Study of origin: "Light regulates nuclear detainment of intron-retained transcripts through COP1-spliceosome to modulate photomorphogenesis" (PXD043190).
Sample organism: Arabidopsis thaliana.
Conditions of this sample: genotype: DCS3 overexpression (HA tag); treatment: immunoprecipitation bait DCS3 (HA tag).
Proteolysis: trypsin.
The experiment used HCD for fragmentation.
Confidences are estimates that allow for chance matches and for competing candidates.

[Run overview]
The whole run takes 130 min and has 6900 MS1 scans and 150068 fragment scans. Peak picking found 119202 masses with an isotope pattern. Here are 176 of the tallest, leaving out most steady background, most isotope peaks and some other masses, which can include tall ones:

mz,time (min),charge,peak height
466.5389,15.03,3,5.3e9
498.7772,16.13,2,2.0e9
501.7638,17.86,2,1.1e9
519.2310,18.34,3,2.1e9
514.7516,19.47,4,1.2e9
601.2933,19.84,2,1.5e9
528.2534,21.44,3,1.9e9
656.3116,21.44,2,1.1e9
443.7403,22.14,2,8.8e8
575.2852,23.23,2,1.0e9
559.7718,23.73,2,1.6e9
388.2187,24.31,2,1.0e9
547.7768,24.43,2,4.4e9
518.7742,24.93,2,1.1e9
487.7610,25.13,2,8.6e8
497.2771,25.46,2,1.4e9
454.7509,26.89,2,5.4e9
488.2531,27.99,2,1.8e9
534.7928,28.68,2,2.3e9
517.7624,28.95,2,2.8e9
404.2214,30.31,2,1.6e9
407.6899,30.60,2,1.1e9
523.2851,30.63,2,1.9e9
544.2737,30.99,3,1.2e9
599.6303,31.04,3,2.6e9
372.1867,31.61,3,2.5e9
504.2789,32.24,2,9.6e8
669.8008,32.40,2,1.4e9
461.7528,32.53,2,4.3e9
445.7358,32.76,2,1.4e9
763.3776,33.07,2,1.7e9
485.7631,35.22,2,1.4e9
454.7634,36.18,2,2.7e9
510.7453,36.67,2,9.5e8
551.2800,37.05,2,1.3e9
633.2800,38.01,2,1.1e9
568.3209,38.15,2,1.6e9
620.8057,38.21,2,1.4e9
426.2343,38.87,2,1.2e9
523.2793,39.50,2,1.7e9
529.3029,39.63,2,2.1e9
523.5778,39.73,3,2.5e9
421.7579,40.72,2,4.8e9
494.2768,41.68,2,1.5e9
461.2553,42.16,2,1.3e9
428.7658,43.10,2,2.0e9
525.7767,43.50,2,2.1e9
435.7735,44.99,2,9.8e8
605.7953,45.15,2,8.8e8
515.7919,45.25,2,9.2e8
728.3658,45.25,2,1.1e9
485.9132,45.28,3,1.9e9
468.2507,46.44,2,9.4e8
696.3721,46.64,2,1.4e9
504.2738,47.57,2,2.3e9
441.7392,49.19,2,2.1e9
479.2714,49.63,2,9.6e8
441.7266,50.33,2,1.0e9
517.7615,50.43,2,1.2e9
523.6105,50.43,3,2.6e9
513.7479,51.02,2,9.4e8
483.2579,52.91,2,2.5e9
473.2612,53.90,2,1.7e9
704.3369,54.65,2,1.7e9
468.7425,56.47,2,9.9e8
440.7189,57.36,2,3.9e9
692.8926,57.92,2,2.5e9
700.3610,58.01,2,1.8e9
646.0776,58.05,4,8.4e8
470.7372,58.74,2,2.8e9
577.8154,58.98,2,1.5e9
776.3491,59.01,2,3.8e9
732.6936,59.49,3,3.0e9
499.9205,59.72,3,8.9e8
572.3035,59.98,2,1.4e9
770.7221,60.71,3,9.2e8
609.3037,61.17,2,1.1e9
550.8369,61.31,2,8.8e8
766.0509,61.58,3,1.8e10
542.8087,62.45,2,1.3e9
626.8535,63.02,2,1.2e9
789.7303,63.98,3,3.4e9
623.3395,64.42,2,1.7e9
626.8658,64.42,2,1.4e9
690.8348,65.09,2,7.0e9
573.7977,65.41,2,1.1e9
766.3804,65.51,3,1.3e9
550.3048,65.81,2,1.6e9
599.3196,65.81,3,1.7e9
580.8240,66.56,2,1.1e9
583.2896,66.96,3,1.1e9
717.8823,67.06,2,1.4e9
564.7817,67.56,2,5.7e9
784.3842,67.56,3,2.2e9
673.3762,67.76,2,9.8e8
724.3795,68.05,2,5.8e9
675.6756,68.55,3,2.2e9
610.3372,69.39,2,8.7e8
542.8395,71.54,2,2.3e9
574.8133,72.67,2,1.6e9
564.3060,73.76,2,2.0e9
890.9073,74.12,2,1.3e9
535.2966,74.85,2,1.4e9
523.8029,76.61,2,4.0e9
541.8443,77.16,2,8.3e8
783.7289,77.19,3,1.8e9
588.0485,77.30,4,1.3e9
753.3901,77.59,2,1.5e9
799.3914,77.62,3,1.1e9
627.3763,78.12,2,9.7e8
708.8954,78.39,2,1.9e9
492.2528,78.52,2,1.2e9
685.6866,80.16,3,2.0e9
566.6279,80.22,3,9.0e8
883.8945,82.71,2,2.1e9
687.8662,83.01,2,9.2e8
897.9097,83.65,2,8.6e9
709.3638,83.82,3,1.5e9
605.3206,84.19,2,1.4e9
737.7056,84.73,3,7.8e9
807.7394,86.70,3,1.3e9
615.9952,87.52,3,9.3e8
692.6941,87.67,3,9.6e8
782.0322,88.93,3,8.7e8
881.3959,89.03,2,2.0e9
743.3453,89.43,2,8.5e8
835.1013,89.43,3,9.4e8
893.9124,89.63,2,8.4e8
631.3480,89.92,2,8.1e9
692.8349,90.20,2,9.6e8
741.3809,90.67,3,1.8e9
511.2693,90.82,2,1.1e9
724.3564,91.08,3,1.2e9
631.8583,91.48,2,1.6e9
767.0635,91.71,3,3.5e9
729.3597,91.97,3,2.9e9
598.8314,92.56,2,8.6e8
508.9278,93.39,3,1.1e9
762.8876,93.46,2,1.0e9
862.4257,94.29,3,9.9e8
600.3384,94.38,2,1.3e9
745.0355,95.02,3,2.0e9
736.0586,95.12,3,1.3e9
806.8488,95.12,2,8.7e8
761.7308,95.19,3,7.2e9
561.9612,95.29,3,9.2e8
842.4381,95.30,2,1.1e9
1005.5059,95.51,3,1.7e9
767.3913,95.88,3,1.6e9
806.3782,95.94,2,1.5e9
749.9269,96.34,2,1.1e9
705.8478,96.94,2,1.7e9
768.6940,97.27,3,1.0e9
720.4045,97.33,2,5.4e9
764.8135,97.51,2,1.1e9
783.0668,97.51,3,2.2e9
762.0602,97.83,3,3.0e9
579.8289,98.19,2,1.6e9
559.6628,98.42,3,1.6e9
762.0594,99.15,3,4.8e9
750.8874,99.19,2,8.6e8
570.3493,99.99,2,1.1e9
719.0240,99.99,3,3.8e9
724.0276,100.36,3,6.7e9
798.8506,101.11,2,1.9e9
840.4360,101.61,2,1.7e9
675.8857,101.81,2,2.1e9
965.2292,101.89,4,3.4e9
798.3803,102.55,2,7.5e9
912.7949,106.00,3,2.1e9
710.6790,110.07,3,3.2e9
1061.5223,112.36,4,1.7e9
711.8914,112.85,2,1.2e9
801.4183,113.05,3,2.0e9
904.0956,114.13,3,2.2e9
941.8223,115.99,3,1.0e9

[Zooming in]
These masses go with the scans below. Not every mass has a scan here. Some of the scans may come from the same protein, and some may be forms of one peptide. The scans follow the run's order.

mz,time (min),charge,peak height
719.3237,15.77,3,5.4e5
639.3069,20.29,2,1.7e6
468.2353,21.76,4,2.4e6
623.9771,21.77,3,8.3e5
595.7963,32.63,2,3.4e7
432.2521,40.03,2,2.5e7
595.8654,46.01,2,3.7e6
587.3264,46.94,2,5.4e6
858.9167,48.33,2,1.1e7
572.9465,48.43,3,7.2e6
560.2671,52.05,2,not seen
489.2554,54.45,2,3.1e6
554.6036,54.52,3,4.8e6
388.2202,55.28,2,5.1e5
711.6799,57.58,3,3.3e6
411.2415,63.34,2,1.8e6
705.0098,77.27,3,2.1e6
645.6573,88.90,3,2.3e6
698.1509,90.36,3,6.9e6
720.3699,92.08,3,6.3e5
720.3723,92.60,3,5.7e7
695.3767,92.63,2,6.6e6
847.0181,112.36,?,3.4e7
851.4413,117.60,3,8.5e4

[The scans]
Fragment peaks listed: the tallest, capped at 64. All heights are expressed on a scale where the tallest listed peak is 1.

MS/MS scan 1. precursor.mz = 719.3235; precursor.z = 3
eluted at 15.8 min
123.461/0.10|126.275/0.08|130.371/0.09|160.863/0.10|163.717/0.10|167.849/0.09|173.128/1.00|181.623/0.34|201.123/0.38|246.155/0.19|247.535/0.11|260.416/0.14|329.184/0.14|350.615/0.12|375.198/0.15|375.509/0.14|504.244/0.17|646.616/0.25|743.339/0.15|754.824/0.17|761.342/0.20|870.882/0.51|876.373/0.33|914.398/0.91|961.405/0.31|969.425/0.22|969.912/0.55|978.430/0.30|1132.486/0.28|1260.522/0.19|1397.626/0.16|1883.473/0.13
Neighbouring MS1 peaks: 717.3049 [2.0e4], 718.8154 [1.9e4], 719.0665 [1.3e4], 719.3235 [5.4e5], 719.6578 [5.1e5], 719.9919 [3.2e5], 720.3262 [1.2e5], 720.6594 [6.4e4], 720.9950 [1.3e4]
First choice: SLQSSQQHQQQDEQEEAR (99%)
Matched peaks: y2 246.155, y3 375.198, y4 504.244, y6 761.342, y7 876.373, y9 1132.486, y11 1397.626, y14^2 870.882, y15^2 914.398, y16^2 978.430, b2 201.123, b3 329.184, y6-H2O 743.339, y12-NH3^2 754.824, y16-H2O^2 969.425, y16-NH3^2 969.912, a2 173.128

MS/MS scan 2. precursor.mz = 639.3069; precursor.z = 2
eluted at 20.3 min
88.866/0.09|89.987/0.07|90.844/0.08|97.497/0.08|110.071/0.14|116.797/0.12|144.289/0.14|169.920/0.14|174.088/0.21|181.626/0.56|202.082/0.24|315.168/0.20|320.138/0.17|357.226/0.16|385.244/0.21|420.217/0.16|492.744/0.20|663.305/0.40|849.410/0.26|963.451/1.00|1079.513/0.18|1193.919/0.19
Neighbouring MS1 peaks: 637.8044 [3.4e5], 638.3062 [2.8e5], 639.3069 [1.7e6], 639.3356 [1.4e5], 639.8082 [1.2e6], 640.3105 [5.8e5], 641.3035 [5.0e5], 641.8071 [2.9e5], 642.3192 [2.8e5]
First choice: NSINSVDQGTSR (90%)
Matched peaks: y4 420.217, y6 663.305, y8 849.410, y9 963.451, b2 202.082, b3 315.168, a2 174.088

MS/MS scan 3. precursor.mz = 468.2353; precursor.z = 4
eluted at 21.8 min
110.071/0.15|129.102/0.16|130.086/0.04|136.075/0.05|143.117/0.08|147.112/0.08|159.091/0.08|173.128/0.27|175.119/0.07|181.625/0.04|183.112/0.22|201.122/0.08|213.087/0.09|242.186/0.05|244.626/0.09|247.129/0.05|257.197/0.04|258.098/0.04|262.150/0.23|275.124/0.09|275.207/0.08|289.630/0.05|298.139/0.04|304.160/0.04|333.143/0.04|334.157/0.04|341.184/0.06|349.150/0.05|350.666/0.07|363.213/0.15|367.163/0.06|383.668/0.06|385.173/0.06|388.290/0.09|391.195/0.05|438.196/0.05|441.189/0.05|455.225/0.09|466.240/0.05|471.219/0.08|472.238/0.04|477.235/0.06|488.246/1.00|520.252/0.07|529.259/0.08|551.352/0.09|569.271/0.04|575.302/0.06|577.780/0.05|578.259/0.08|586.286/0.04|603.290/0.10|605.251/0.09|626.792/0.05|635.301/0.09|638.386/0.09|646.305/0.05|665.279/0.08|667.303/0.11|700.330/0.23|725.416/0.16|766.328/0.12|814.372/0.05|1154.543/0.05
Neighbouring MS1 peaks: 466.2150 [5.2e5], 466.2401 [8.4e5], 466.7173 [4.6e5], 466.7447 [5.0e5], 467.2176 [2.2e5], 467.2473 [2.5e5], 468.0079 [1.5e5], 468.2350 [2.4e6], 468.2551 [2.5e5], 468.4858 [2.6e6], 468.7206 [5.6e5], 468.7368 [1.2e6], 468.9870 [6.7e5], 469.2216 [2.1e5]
First choice: LSLQHHPDKNPDPESR (99%)
Matched peaks: y1 175.119, y2 262.150, y3 391.195, y4 488.246, y4^2 244.626, y6 700.330, y6^2 350.666, y7 814.372, y9^2 529.259, y10 1154.543, y10^2 577.780, y11^2 646.305, y15^3 586.286, b2 201.122, y4-NH3 471.219, y9-H2O^2 520.252, y10-NH3^2 569.271, b2-H2O 183.112, a2 173.128, PD internal 213.087, HH-CO internal 247.129, HH internal 275.124, PDK internal 341.184, PDKN internal 455.225, SLQH internal 466.240, PDKNPD internal 667.303, immonium H 110.071

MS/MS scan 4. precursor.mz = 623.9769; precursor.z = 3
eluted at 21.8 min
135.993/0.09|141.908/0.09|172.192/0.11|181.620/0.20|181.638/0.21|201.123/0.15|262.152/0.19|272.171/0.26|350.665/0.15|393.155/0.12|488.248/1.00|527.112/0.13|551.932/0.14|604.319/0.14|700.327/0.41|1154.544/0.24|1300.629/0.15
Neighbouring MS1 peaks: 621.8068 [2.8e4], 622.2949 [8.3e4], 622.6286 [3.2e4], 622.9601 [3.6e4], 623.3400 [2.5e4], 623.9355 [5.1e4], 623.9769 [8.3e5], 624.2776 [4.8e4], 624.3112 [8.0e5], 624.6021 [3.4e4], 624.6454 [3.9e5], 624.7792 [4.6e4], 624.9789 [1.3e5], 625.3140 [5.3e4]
The same neutral mass as scan 3, at another charge and at about the same time. Shared peaks include that scan's b2, y2, y4, y6, y6^2 and y10.
First choice: LSLQHHPDKNPDPESR (90%)
Matched peaks: y2 262.152, y4 488.248, y6 700.327, y6^2 350.665, y10 1154.544, b2 201.123

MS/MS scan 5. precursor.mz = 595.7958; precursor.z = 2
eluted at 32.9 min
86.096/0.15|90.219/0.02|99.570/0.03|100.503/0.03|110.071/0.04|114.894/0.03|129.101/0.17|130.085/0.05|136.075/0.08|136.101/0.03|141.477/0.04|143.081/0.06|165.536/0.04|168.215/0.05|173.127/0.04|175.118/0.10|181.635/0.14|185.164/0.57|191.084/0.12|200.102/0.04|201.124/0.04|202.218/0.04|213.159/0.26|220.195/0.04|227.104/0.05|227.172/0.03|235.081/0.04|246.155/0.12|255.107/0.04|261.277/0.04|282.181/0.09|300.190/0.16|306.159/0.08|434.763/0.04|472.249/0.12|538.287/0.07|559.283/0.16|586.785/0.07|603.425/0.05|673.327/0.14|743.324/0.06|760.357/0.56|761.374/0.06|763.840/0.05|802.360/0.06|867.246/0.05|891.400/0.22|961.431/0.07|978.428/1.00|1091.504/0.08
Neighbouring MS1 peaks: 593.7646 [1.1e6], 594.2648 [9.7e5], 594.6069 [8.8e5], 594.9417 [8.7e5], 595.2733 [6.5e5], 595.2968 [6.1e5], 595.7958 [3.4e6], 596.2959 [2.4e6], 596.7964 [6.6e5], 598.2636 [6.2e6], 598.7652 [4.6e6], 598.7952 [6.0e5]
First choice: VLSMSNSPEAR (99%)
Matched peaks: y1 175.118, y2 246.155, y4 472.249, y5 559.283, y6 673.327, y7 760.357, y8 891.400, y9 978.428, y10 1091.504, b2 213.159, b3 300.190, y7-NH3 743.324, b3-H2O 282.181, a2 185.164, precursor-H2O^2 586.785, LS-CO internal 173.127, LS internal 201.124, immonium L/I 86.096

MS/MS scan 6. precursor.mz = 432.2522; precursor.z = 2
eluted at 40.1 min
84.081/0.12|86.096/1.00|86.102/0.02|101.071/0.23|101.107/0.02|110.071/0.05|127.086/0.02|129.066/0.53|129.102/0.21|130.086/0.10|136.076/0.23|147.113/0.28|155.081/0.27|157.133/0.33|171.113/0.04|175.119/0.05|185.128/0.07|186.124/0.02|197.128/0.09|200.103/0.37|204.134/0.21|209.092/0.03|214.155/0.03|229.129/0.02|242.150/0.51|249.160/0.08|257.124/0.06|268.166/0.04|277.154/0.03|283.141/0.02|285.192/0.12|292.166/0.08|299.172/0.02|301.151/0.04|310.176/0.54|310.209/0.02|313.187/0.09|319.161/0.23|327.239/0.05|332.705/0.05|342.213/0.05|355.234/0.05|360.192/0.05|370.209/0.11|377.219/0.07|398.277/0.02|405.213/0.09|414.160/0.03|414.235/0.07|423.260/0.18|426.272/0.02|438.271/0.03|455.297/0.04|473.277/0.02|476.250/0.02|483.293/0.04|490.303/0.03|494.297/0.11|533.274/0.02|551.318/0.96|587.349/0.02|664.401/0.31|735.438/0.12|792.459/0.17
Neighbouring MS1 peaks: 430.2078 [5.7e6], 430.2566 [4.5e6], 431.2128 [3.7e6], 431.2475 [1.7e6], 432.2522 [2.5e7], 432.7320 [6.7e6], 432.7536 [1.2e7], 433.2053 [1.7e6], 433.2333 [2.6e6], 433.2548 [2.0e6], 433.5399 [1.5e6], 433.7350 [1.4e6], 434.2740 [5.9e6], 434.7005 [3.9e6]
First choice: QAGIAYLK (75%); or QAGIALYK (25%)
These differ by one swap of neighbours.
Matched peaks (top candidate): y1 147.113, y3 423.260, y4 494.297, y6 664.401, y6^2 332.705, y7 735.438, b2 200.103, b3 257.124, b4 370.209, y1-H2O 129.102, y1-NH3 130.086, a1 101.071, a3 229.129, a4 342.213, AGI internal 242.150, AGIA internal 313.187, GIAY internal 405.213, immonium K-NH3 84.081, immonium L/I 86.096, immonium K 101.107, immonium Y 136.076

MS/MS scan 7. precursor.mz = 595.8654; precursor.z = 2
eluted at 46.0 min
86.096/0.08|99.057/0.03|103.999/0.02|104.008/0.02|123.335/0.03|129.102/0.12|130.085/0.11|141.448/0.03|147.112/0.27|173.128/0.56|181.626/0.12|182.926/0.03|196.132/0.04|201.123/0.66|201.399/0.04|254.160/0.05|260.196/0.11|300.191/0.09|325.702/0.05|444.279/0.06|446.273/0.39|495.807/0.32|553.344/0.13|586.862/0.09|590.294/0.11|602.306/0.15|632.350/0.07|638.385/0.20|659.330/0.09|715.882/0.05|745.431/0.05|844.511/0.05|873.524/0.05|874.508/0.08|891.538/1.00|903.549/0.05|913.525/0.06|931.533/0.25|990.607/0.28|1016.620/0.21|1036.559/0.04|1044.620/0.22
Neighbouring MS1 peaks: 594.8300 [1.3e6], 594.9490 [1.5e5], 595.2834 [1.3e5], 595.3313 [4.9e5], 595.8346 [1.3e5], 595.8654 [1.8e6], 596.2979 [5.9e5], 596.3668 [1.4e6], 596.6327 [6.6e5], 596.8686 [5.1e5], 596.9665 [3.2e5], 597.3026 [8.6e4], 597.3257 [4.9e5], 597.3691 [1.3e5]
First choice: SIVPRPPPSLK (99%)
Matched peaks: y1 147.112, y2 260.196, y4 444.279, y6 638.385, y8 891.538, y8^2 446.273, y9 990.607, y9^2 495.807, b2 201.123, b3 300.191, b5 553.344, b6^2 325.702, b9 931.533, b10 1044.620, y1-H2O 129.102, y1-NH3 130.085, y8-H2O 873.524, y8-NH3 874.508, b9-H2O 913.525, a2 173.128, a10 1016.620, precursor-H2O^2 586.862, PR internal 254.160, PRPPPS internal 632.350, immonium L/I 86.096

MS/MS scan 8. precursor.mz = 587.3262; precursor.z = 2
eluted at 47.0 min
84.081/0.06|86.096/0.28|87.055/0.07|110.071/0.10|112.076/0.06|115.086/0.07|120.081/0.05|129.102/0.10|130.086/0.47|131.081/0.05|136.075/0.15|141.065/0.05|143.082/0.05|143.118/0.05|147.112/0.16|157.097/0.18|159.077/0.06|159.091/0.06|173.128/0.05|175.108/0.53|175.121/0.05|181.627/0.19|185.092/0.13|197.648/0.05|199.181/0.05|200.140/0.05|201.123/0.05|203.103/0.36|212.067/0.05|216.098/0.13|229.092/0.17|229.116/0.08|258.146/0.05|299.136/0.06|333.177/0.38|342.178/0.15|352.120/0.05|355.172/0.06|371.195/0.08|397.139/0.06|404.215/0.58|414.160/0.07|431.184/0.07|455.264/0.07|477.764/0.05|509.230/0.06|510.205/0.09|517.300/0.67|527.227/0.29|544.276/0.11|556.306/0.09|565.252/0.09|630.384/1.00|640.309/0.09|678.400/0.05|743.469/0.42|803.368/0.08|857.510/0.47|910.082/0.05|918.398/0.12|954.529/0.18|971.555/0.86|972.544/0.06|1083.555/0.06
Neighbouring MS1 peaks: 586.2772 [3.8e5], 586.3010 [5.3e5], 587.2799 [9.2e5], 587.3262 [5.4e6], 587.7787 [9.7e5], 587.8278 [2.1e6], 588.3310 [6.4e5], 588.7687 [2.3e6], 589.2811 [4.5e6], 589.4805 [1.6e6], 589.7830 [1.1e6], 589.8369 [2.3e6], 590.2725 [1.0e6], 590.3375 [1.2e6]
First choice: TTNNLLLAGEK (99%)
Matched peaks: y1 147.112, y3 333.177, y4 404.215, y5 517.300, y6 630.384, y7 743.469, y8 857.510, y9 971.555, b2 203.103, b5 544.276, y1-H2O 129.102, y1-NH3 130.086, y2-H2O 258.146, y9-NH3 954.529, y9-NH3^2 477.764, b2-H2O 185.092, b3-H2O 299.136, b4-NH3 414.160, a2 175.108, TN internal 216.098, NN internal 229.092, NNL internal 342.178, LAGE internal 371.195, NNLL internal 455.264, immonium K-NH3 84.081, immonium L/I 86.096, immonium N 87.055

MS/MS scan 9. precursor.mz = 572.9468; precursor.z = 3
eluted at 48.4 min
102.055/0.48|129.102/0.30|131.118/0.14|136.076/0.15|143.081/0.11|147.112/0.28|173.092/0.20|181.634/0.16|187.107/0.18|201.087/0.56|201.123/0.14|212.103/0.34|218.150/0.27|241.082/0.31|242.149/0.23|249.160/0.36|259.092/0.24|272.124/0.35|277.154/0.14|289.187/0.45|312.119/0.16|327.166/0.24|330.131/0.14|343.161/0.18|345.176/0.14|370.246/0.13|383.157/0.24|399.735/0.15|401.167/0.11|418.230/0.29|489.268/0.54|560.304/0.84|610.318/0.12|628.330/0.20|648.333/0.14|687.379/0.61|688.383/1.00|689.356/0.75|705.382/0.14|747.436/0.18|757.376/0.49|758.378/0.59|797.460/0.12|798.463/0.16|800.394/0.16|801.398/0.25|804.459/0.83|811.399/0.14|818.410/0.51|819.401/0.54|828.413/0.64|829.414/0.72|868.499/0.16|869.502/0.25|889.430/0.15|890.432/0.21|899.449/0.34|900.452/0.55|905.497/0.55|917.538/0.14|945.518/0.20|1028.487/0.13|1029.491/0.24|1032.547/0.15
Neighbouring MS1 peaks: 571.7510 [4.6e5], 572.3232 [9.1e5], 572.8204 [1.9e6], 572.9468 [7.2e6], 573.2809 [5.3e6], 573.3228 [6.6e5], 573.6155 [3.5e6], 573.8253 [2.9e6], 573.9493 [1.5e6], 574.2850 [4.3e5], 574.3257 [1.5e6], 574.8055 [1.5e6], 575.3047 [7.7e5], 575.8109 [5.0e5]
First choice: KLQEEEAAEEAAEAAK (99%)
Matched peaks: y1 147.112, y2 218.150, y3 289.187, y4 418.230, y5 489.268, y6 560.304, y7^2 345.176, y9 889.430, b3 370.246, b5 628.330, b6 757.376, b7 828.413, b8 899.449, b9 1028.487, y1-H2O 129.102, y2-NH3 201.123, b5-H2O 610.318, EAA internal 272.124, EEA-H2O internal 312.119, EEA internal 330.131, AAEA internal 343.161, EEAA internal 401.167, immonium E 102.055

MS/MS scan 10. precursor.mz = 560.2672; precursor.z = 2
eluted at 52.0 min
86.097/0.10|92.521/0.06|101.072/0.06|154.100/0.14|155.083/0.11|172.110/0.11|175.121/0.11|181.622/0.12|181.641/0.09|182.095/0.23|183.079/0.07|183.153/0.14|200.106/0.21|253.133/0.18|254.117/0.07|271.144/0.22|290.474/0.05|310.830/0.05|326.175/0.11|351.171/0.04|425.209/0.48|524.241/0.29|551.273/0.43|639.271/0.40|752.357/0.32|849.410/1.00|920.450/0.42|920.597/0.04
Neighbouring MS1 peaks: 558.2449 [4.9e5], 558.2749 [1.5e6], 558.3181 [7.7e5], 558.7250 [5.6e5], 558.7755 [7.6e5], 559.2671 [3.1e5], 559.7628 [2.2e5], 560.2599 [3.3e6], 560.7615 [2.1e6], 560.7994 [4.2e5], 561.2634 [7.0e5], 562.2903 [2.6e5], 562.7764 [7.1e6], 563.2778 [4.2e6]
First choice: QAAPLDSMMR (99%)
Matched peaks: y1 175.121, y4 524.241, y5 639.271, y6 752.357, y7 849.410, y7^2 425.209, y8 920.450, b2 200.106, b3 271.144, b2-H2O 182.095, b2-NH3 183.079, b3-H2O 253.133, b3-NH3 254.117, b4-NH3 351.171, a1 101.072, a2 172.110, precursor-H2O^2 551.273, PLD internal 326.175, immonium L/I 86.097

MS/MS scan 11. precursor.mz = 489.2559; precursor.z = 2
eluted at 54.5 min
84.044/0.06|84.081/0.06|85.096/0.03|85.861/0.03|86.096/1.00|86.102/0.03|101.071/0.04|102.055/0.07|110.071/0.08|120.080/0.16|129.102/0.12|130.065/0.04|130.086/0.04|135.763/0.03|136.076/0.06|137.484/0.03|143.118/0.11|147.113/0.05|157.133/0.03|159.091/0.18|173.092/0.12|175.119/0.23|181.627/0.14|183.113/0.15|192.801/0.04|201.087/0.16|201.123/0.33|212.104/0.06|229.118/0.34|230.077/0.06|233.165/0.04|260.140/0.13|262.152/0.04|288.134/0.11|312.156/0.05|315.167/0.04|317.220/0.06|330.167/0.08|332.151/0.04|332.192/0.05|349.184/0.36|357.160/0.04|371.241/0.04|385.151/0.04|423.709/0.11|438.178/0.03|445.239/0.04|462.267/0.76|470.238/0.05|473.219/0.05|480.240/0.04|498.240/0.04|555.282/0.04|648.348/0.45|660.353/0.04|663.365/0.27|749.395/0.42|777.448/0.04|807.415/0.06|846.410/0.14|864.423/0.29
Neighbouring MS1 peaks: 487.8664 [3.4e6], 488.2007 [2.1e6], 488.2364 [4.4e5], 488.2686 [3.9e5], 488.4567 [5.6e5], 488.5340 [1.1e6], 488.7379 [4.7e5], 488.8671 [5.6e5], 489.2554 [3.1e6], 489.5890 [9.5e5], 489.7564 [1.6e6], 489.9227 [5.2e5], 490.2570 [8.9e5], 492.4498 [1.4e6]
First choice: LDTWLSSR (99%)
Matched peaks: y1 175.119, y2 262.152, y3 349.184, y4 462.267, y5 648.348, y6 749.395, y7 864.423, b2 229.118, b3 330.167, y4-NH3 445.239, y7-H2O 846.410, y7-H2O^2 423.709, b3-H2O 312.156, b4-H2O 498.240, a2 201.123, TW-CO internal 260.140, TW internal 288.134, immonium L/I 86.096, immonium W 159.091

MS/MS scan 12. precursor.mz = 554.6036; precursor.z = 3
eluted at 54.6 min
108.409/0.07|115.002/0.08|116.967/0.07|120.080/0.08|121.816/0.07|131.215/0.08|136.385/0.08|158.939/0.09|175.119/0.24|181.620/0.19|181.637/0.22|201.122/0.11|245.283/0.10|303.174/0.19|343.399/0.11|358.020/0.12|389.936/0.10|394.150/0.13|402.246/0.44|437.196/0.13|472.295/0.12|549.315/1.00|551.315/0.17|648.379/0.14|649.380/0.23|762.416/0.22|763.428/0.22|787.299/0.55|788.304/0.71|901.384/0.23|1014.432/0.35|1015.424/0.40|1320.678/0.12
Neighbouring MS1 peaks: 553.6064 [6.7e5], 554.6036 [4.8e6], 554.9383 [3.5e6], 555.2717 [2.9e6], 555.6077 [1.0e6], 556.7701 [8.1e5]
First choice: GNNRDDDLNVFVQR (99%)
Matched peaks: y1 175.119, y2 303.174, y3 402.246, y4 549.315, y5 648.379, y6 762.416, b7 787.299, b7^2 394.150, b9 1014.432, immonium F 120.080

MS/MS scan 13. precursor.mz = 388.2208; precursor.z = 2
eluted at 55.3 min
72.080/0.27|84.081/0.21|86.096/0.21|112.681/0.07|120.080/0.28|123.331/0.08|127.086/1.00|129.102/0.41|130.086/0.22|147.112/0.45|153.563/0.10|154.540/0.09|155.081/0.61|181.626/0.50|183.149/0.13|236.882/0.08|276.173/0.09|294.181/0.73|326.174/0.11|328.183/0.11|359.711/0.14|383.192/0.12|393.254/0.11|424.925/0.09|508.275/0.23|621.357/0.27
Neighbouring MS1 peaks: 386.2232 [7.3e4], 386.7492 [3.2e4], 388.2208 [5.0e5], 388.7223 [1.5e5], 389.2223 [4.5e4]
First choice: GPIDVFK (99%)
Matched peaks: y1 147.112, y2 294.181, y4 508.275, y5 621.357, y6^2 359.711, b2 155.081, b4 383.192, y1-H2O 129.102, y1-NH3 130.086, y2-H2O 276.173, a2 127.086, PID internal 326.174, immonium V 72.080, immonium K-NH3 84.081, immonium L/I 86.096, immonium F 120.080

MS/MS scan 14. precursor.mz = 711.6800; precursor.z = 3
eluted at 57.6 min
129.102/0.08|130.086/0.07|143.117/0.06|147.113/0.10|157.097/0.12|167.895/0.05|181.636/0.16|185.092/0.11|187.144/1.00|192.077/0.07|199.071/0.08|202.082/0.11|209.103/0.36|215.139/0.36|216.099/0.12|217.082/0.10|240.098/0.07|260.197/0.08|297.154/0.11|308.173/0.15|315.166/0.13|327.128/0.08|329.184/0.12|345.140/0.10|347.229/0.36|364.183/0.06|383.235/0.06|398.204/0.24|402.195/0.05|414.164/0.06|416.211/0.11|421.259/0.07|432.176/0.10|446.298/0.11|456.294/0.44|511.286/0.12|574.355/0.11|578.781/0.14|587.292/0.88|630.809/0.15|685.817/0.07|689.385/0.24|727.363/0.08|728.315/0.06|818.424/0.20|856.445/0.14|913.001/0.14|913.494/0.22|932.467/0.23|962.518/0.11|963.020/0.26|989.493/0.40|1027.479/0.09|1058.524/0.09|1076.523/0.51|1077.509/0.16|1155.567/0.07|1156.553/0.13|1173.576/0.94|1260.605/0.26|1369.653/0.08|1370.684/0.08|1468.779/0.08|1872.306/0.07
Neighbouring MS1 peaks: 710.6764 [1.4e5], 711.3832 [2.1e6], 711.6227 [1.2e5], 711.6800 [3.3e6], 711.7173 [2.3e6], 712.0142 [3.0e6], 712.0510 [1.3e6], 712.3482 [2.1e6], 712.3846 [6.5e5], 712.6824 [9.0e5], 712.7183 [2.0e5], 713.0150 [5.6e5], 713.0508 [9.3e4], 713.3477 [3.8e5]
First choice: TLNSISEQSPSGNEDQVSLK (99%)
Matched peaks: y1 147.113, y2 260.197, y3 347.229, y4 446.298, y5 574.355, y6 689.385, y7 818.424, y8 932.467, y9 989.493, y10 1076.523, y11 1173.576, y11^2 587.292, y12 1260.605, y12^2 630.809, b2 215.139, b3 329.184, b4 416.211, y1-H2O 129.102, y1-NH3 130.086, y10-H2O 1058.524, y11-H2O 1155.567, y11-NH3 1156.553, y11-NH3^2 578.781, b4-H2O 398.204, b5-H2O 511.286, b7-H2O 727.363, a2 187.144, SP-CO internal 157.097, SP internal 185.092, SE-H2O internal 199.071, NS internal 202.082, QS internal 216.099, SE internal 217.082, LNS-H2O internal 297.154, LNS internal 315.166, SEQ-H2O internal 327.128, SEQ internal 345.140, SEQS internal 432.176

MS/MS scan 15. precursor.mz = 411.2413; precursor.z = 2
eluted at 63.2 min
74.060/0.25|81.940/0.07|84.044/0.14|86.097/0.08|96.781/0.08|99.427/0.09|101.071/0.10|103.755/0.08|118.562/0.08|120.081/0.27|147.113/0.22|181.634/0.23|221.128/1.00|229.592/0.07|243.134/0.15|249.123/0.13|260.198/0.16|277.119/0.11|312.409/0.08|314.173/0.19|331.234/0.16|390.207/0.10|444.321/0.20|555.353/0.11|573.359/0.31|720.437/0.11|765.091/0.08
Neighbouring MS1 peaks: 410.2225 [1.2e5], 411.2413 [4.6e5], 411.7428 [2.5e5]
First choice: TFELALK (99%)
Matched peaks: y1 147.113, y2 260.198, y3 331.234, y4 444.321, y5 573.359, y6 720.437, b2 249.123, y5-H2O 555.353, a1 74.060, a2 221.128, EL internal 243.134, FE internal 277.119, ELA internal 314.173, immonium E-H2O 84.044, immonium L/I 86.097, immonium F 120.081

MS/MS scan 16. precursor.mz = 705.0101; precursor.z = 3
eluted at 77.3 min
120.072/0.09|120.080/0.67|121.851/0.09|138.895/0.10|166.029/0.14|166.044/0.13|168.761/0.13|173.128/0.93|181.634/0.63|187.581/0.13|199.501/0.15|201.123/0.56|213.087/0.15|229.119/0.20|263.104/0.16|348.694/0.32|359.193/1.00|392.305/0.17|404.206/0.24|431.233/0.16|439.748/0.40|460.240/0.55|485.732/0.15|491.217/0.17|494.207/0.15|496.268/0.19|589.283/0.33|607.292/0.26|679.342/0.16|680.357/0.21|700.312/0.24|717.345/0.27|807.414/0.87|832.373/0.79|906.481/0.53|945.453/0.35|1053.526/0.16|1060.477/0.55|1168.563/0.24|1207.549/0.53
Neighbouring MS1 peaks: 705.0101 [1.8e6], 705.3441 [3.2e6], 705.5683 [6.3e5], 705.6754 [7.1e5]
First choice: SLLNHNQVFDLDQETPDK (99%)
Matched peaks: y3 359.193, y4 460.240, y5 589.283, y6 717.345, y7 832.373, y8 945.453, y9 1060.477, y10 1207.549, b2 201.123, b6 679.342, b7 807.414, b7^2 404.206, b8 906.481, b10 1168.563, y6-NH3 700.312, a2 173.128, PD internal 213.087, DL internal 229.119, FD internal 263.104, FDLD internal 491.217, immonium F 120.080

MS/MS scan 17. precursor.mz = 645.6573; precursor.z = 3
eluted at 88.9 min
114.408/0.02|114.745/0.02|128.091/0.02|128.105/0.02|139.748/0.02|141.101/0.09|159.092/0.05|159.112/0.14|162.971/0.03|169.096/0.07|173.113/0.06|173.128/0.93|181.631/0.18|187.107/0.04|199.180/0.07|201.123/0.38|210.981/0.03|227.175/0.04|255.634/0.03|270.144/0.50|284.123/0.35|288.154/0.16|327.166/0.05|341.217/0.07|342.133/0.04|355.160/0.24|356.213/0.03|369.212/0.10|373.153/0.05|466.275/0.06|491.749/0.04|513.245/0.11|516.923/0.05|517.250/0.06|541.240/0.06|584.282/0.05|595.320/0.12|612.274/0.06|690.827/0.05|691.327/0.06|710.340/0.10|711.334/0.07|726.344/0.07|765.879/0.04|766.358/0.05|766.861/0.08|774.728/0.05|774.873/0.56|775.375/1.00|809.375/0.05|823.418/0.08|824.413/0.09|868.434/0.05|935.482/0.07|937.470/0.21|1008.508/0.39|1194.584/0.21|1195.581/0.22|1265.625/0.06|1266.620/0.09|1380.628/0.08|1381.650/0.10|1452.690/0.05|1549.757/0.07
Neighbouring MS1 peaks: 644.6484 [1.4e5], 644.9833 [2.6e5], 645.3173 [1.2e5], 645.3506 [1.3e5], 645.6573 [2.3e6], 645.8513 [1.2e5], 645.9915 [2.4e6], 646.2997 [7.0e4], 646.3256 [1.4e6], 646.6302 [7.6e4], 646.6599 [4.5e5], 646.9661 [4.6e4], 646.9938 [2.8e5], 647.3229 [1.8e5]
First choice: SLSVPADAWANLDEYRK (99%)
Matched peaks: y3 466.275, y4 595.320, y5 710.340, y6 823.418, y7 937.470, y8 1008.508, y9 1194.584, y10 1265.625, y11^2 690.827, y12^2 726.344, y13^2 774.873, y14^2 824.413, b2 201.123, b3 288.154, y13-NH3^2 766.358, b3-H2O 270.144, b4-H2O 369.212, a2 173.128, PA-CO internal 141.101, SV-CO internal 159.112, PA internal 169.096, SV internal 187.107, PAD internal 284.123, PADA internal 355.160, PADAW internal 541.240, PADAWA internal 612.274, immonium W 159.092, y11^2 M+1 691.327, y13-NH3^2 M+1 766.861, y13^2 M+1 775.375, y9 M+1 1195.581, y10 M+1 1266.620

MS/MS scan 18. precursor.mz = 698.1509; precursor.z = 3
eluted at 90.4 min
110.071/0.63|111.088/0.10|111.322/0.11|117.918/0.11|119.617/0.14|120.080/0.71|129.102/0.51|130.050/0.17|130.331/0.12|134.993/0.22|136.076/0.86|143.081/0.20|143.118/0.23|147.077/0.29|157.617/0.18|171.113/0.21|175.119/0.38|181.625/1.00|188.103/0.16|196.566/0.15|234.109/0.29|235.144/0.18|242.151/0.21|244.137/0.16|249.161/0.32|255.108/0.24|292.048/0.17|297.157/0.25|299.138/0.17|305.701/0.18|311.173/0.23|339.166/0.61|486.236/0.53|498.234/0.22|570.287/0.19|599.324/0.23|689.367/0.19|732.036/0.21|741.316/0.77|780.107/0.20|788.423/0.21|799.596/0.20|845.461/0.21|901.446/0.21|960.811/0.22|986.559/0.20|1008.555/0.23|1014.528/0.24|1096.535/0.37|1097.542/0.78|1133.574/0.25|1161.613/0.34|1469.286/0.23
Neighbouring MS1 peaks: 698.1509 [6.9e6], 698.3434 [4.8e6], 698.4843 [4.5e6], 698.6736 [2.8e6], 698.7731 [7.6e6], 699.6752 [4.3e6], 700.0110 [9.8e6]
First choice: none found

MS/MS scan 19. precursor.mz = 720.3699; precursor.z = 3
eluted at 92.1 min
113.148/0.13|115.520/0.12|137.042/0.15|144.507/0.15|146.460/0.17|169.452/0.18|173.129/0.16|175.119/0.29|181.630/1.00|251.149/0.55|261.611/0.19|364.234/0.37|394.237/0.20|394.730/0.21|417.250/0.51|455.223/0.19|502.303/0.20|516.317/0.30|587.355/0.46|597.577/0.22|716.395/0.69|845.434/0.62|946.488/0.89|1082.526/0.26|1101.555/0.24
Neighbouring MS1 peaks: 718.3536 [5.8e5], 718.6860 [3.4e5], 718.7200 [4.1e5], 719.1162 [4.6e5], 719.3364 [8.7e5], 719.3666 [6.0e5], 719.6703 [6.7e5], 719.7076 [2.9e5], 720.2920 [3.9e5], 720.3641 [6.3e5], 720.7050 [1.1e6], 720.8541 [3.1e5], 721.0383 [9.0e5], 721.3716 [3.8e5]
First choice: LHLYSINGDSLTEEAVLER (99%)
Matched peaks: y1 175.119, y3 417.250, y4 516.317, y5 587.355, y6 716.395, y7 845.434, y8 946.488, b2 251.149, b3 364.234, b10-H2O 1082.526

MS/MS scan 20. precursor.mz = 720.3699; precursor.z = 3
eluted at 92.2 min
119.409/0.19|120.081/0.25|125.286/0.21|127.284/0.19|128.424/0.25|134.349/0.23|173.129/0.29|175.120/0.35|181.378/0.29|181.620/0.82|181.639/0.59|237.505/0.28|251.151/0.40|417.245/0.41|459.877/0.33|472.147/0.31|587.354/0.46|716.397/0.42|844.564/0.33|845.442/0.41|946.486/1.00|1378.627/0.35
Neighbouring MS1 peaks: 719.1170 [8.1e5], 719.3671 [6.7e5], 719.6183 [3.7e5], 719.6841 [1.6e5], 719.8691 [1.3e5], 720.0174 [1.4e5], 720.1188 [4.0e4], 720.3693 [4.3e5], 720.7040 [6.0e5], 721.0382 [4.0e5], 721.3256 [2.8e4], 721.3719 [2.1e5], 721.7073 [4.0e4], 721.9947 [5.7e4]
The same precursor as scan 19 and at about the same time. Recurring here: scan 19's b2, y1, y3, y5, y6, y7 and y8.
First choice: LHLYSINGDSLTEEAVLER (90%)
Matched peaks: y1 175.120, y3 417.245, y5 587.354, y6 716.397, y7 845.442, y8 946.486, b2 251.151

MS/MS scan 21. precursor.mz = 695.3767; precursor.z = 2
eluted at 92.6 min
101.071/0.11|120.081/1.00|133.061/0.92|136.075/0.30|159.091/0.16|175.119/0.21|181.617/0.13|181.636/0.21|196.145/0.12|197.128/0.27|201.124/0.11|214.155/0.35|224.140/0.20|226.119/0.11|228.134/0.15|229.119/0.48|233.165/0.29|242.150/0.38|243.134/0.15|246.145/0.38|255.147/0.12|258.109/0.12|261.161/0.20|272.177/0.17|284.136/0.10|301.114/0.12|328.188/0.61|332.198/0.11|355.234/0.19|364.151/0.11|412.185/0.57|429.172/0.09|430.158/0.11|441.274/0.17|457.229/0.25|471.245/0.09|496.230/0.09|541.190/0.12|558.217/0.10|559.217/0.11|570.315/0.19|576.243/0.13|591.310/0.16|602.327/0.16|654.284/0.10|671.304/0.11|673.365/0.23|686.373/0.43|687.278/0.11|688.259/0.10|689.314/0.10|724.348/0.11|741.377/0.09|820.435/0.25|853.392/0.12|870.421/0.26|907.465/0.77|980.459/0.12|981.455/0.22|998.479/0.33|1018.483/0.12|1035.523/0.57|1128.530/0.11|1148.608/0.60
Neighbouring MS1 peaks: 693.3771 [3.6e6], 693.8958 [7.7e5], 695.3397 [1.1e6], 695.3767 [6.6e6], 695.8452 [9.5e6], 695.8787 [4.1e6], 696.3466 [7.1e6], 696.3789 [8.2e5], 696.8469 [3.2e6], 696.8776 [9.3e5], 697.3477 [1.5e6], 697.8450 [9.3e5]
First choice: QLLQSFAQELGR (99%)
Matched peaks: y1 175.119, y5 602.327, y6 673.365, y7 820.435, y8 907.465, y9 1035.523, y10 1148.608, b2 242.150, b3 355.234, b2-H2O 224.140, a1 101.071, a2 214.155, precursor-H2O^2 686.373, immonium F 120.081

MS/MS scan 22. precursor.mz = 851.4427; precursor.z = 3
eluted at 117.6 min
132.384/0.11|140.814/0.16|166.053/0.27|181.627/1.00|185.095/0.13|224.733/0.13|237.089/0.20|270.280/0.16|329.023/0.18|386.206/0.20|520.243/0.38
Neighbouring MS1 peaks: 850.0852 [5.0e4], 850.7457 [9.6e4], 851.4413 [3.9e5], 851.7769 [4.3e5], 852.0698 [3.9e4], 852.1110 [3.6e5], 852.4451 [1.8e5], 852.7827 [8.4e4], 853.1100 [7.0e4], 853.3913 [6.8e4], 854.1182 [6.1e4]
First choice: QSAVIPLLDLAQQQNGGWLPVSAM[Oxidation] (60%); or anything else (40%)
Matched peaks: y1 166.053, y2 237.089, y5 520.243, b4 386.206

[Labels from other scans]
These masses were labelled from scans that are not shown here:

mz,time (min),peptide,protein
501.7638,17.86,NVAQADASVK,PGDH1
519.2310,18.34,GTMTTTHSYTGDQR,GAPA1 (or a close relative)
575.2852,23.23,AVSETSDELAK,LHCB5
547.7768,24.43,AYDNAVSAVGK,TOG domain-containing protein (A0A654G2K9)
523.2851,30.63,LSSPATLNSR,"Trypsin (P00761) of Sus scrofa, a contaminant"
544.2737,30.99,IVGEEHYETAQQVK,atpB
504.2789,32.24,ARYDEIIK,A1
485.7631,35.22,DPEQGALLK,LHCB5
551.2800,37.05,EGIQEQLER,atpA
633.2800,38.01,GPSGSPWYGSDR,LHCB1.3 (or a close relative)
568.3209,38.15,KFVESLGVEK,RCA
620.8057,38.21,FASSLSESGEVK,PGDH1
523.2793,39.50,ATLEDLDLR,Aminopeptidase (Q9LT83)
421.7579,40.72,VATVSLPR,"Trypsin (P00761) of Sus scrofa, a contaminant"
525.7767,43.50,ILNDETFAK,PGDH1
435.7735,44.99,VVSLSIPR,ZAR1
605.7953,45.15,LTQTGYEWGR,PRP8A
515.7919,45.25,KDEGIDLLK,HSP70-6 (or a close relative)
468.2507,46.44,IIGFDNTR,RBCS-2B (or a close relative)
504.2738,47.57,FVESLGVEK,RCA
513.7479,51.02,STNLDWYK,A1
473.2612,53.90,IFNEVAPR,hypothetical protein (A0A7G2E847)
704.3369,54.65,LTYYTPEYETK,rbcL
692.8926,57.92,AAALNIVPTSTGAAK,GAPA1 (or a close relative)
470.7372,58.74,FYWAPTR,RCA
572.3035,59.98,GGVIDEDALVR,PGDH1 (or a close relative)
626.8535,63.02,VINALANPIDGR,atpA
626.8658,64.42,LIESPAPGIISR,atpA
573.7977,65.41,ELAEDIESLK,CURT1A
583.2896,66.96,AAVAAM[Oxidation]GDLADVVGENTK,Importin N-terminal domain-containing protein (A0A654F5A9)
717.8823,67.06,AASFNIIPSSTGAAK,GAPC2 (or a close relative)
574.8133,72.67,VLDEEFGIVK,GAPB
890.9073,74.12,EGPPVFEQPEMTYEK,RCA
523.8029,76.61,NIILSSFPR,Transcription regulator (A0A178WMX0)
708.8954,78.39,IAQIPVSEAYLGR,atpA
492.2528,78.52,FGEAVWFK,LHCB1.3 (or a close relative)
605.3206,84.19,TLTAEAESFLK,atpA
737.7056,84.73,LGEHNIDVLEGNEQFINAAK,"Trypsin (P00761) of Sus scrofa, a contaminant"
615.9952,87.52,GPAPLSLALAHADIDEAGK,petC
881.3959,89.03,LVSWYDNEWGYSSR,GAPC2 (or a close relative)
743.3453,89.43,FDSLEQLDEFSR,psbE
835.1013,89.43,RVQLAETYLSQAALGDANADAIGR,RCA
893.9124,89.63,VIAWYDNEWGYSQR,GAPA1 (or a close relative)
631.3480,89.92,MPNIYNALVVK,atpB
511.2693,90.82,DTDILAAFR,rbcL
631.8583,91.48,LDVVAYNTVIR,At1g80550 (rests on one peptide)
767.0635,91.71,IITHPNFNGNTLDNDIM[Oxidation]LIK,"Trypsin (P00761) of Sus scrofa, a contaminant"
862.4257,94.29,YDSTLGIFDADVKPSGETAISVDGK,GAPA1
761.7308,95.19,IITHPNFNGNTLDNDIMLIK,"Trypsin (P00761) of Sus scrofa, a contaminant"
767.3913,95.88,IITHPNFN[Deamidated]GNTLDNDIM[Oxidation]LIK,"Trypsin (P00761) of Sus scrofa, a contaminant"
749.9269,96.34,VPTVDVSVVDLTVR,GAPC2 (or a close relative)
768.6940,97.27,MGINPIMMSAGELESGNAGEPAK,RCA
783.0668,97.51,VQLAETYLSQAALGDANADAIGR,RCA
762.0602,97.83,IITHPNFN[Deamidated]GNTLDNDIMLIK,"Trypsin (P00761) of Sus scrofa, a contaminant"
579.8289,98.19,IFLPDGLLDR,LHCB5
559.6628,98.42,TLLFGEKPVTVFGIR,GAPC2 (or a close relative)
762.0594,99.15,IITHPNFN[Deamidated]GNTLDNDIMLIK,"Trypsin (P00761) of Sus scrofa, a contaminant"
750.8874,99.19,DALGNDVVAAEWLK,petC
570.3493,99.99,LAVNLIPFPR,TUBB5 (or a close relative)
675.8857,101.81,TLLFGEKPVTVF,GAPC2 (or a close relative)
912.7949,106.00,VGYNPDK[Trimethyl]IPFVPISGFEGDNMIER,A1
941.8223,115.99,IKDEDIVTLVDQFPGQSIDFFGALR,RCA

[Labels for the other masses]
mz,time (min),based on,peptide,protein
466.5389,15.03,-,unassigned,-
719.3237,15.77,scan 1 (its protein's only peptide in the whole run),SLQSSQQHQQQDEQEEAR,Uncharacterized protein (B3H4L6) (rests on one peptide)
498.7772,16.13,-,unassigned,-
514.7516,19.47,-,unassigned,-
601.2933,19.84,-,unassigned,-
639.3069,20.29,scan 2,NSINSVDQGTSR,hypothetical protein (A0A7G2F653)
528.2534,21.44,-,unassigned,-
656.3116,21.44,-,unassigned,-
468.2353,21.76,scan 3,LSLQHHPDKNPDPESR,C50
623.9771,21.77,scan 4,LSLQHHPDKNPDPESR,C50
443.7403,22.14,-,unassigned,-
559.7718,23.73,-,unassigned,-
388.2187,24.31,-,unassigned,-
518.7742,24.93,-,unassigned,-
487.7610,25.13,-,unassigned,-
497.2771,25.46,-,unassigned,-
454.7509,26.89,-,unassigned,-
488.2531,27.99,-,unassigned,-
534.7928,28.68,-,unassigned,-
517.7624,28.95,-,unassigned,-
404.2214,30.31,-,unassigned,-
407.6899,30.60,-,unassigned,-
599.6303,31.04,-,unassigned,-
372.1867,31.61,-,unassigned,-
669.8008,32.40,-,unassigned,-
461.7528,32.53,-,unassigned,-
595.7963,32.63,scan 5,VLSMSNSPEAR,hypothetical protein (A0A7G2E748)
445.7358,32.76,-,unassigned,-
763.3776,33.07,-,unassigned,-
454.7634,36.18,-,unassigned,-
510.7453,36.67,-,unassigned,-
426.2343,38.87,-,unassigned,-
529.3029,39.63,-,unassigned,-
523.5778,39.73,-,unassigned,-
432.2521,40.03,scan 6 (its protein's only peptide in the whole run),QAGIAYLK (uncertain),"ASNAP1, if the peptide is right (rests on one peptide)"
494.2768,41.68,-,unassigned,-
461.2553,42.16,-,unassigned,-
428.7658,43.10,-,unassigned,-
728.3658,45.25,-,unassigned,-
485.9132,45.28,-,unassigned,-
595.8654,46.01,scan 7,SIVPRPPPSLK,RPL29
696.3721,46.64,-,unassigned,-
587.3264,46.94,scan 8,TTNNLLLAGEK,AK1
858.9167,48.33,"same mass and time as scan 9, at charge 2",KLQEEEAAEEAAEAAK,RPL29
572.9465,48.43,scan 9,KLQEEEAAEEAAEAAK,RPL29
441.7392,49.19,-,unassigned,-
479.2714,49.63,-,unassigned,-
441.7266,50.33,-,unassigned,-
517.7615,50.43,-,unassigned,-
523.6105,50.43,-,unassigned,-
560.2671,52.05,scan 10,QAAPLDSMMR,hypothetical protein (A0A7G2F653)
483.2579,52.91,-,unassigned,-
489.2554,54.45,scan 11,LDTWLSSR,hypothetical protein (A0A7G2E748)
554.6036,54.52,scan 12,GNNRDDDLNVFVQR,hypothetical protein (A0A7G2F653)
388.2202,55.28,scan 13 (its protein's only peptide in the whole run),GPIDVFK,Uncharacterized protein (A0A5S9WTA8) (rests on one peptide)
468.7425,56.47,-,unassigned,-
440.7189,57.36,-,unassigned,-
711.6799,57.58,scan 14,TLNSISEQSPSGNEDQVSLK,hypothetical protein (A0A7G2E748)
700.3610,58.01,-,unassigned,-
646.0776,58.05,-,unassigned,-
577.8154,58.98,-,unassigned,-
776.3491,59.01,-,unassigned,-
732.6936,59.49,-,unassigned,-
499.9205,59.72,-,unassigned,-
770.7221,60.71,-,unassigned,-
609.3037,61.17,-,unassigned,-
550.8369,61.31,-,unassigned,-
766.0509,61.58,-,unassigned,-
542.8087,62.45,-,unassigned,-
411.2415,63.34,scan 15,TFELALK,hypothetical protein (A0A7G2F653)
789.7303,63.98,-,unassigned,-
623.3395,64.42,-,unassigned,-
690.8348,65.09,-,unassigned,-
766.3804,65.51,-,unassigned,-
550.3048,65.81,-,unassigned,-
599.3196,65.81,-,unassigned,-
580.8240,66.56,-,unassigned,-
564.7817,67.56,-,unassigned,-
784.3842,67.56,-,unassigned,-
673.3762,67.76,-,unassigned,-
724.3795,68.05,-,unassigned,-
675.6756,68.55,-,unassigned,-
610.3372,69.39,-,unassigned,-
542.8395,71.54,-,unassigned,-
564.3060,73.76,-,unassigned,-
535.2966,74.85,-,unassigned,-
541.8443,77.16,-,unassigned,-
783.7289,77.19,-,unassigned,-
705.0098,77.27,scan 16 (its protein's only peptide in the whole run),SLLNHNQVFDLDQETPDK,DGK5 (rests on one peptide)
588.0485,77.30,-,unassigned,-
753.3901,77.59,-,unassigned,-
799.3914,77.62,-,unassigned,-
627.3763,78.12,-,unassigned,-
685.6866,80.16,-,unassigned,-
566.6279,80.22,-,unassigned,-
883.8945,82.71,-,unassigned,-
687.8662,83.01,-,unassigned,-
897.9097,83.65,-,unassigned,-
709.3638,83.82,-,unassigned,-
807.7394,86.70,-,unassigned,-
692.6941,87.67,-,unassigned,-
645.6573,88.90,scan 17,SLSVPADAWANLDEYRK,C50
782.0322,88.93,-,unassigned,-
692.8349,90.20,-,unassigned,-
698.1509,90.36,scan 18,unassigned,-
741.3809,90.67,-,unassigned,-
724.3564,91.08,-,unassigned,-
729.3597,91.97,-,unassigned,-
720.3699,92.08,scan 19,LHLYSINGDSLTEEAVLER,AIP1-2
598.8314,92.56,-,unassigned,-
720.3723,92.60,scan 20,LHLYSINGDSLTEEAVLER,AIP1-2
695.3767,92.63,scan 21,QLLQSFAQELGR,CSN4
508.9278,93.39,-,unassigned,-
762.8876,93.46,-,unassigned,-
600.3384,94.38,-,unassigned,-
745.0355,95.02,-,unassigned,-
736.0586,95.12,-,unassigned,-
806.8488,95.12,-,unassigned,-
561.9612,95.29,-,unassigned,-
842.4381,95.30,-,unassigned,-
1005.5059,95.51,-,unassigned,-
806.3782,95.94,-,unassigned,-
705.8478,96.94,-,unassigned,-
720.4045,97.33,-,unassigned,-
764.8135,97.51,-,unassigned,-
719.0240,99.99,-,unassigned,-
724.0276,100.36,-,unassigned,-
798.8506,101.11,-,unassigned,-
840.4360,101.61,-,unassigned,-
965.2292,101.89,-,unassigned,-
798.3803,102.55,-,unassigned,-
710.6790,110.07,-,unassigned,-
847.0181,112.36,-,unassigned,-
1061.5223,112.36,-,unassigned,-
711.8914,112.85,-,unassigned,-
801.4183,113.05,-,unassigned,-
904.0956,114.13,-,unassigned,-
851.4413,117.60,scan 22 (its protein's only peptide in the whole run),QSAVIPLLDLAQQQNGGWLPVSAM[Oxidation] (uncertain),"At4g02580, if the peptide is right (rests on one peptide)"

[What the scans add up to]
- Scans 2, 10, 12 and 15: 4 peptides of hypothetical protein (AT9943_LOCUS18461, A0A7G2F653). These scans cover residues 260-266, 313-326, 331-340 and 782-793 of its 1016 residues.
- Scans 3, 4 and 17: 2 peptides of Chaperone protein dnaJ 50 (C50, Q8GUN6). These scans cover residues 57-72 and 255-271 of its 300 residues.
- Scans 5, 11 and 14: 3 peptides of hypothetical protein (AT9943_LOCUS4850, A0A7G2E748). These scans cover residues 1060-1067, 1204-1223 and 1394-1404 of its 1450 residues.
- Scans 7 and 9: 2 peptides of Large ribosomal subunit protein uL29c (RPL29, Q9FJP3). These scans cover residues 145-171 of its 173 residues.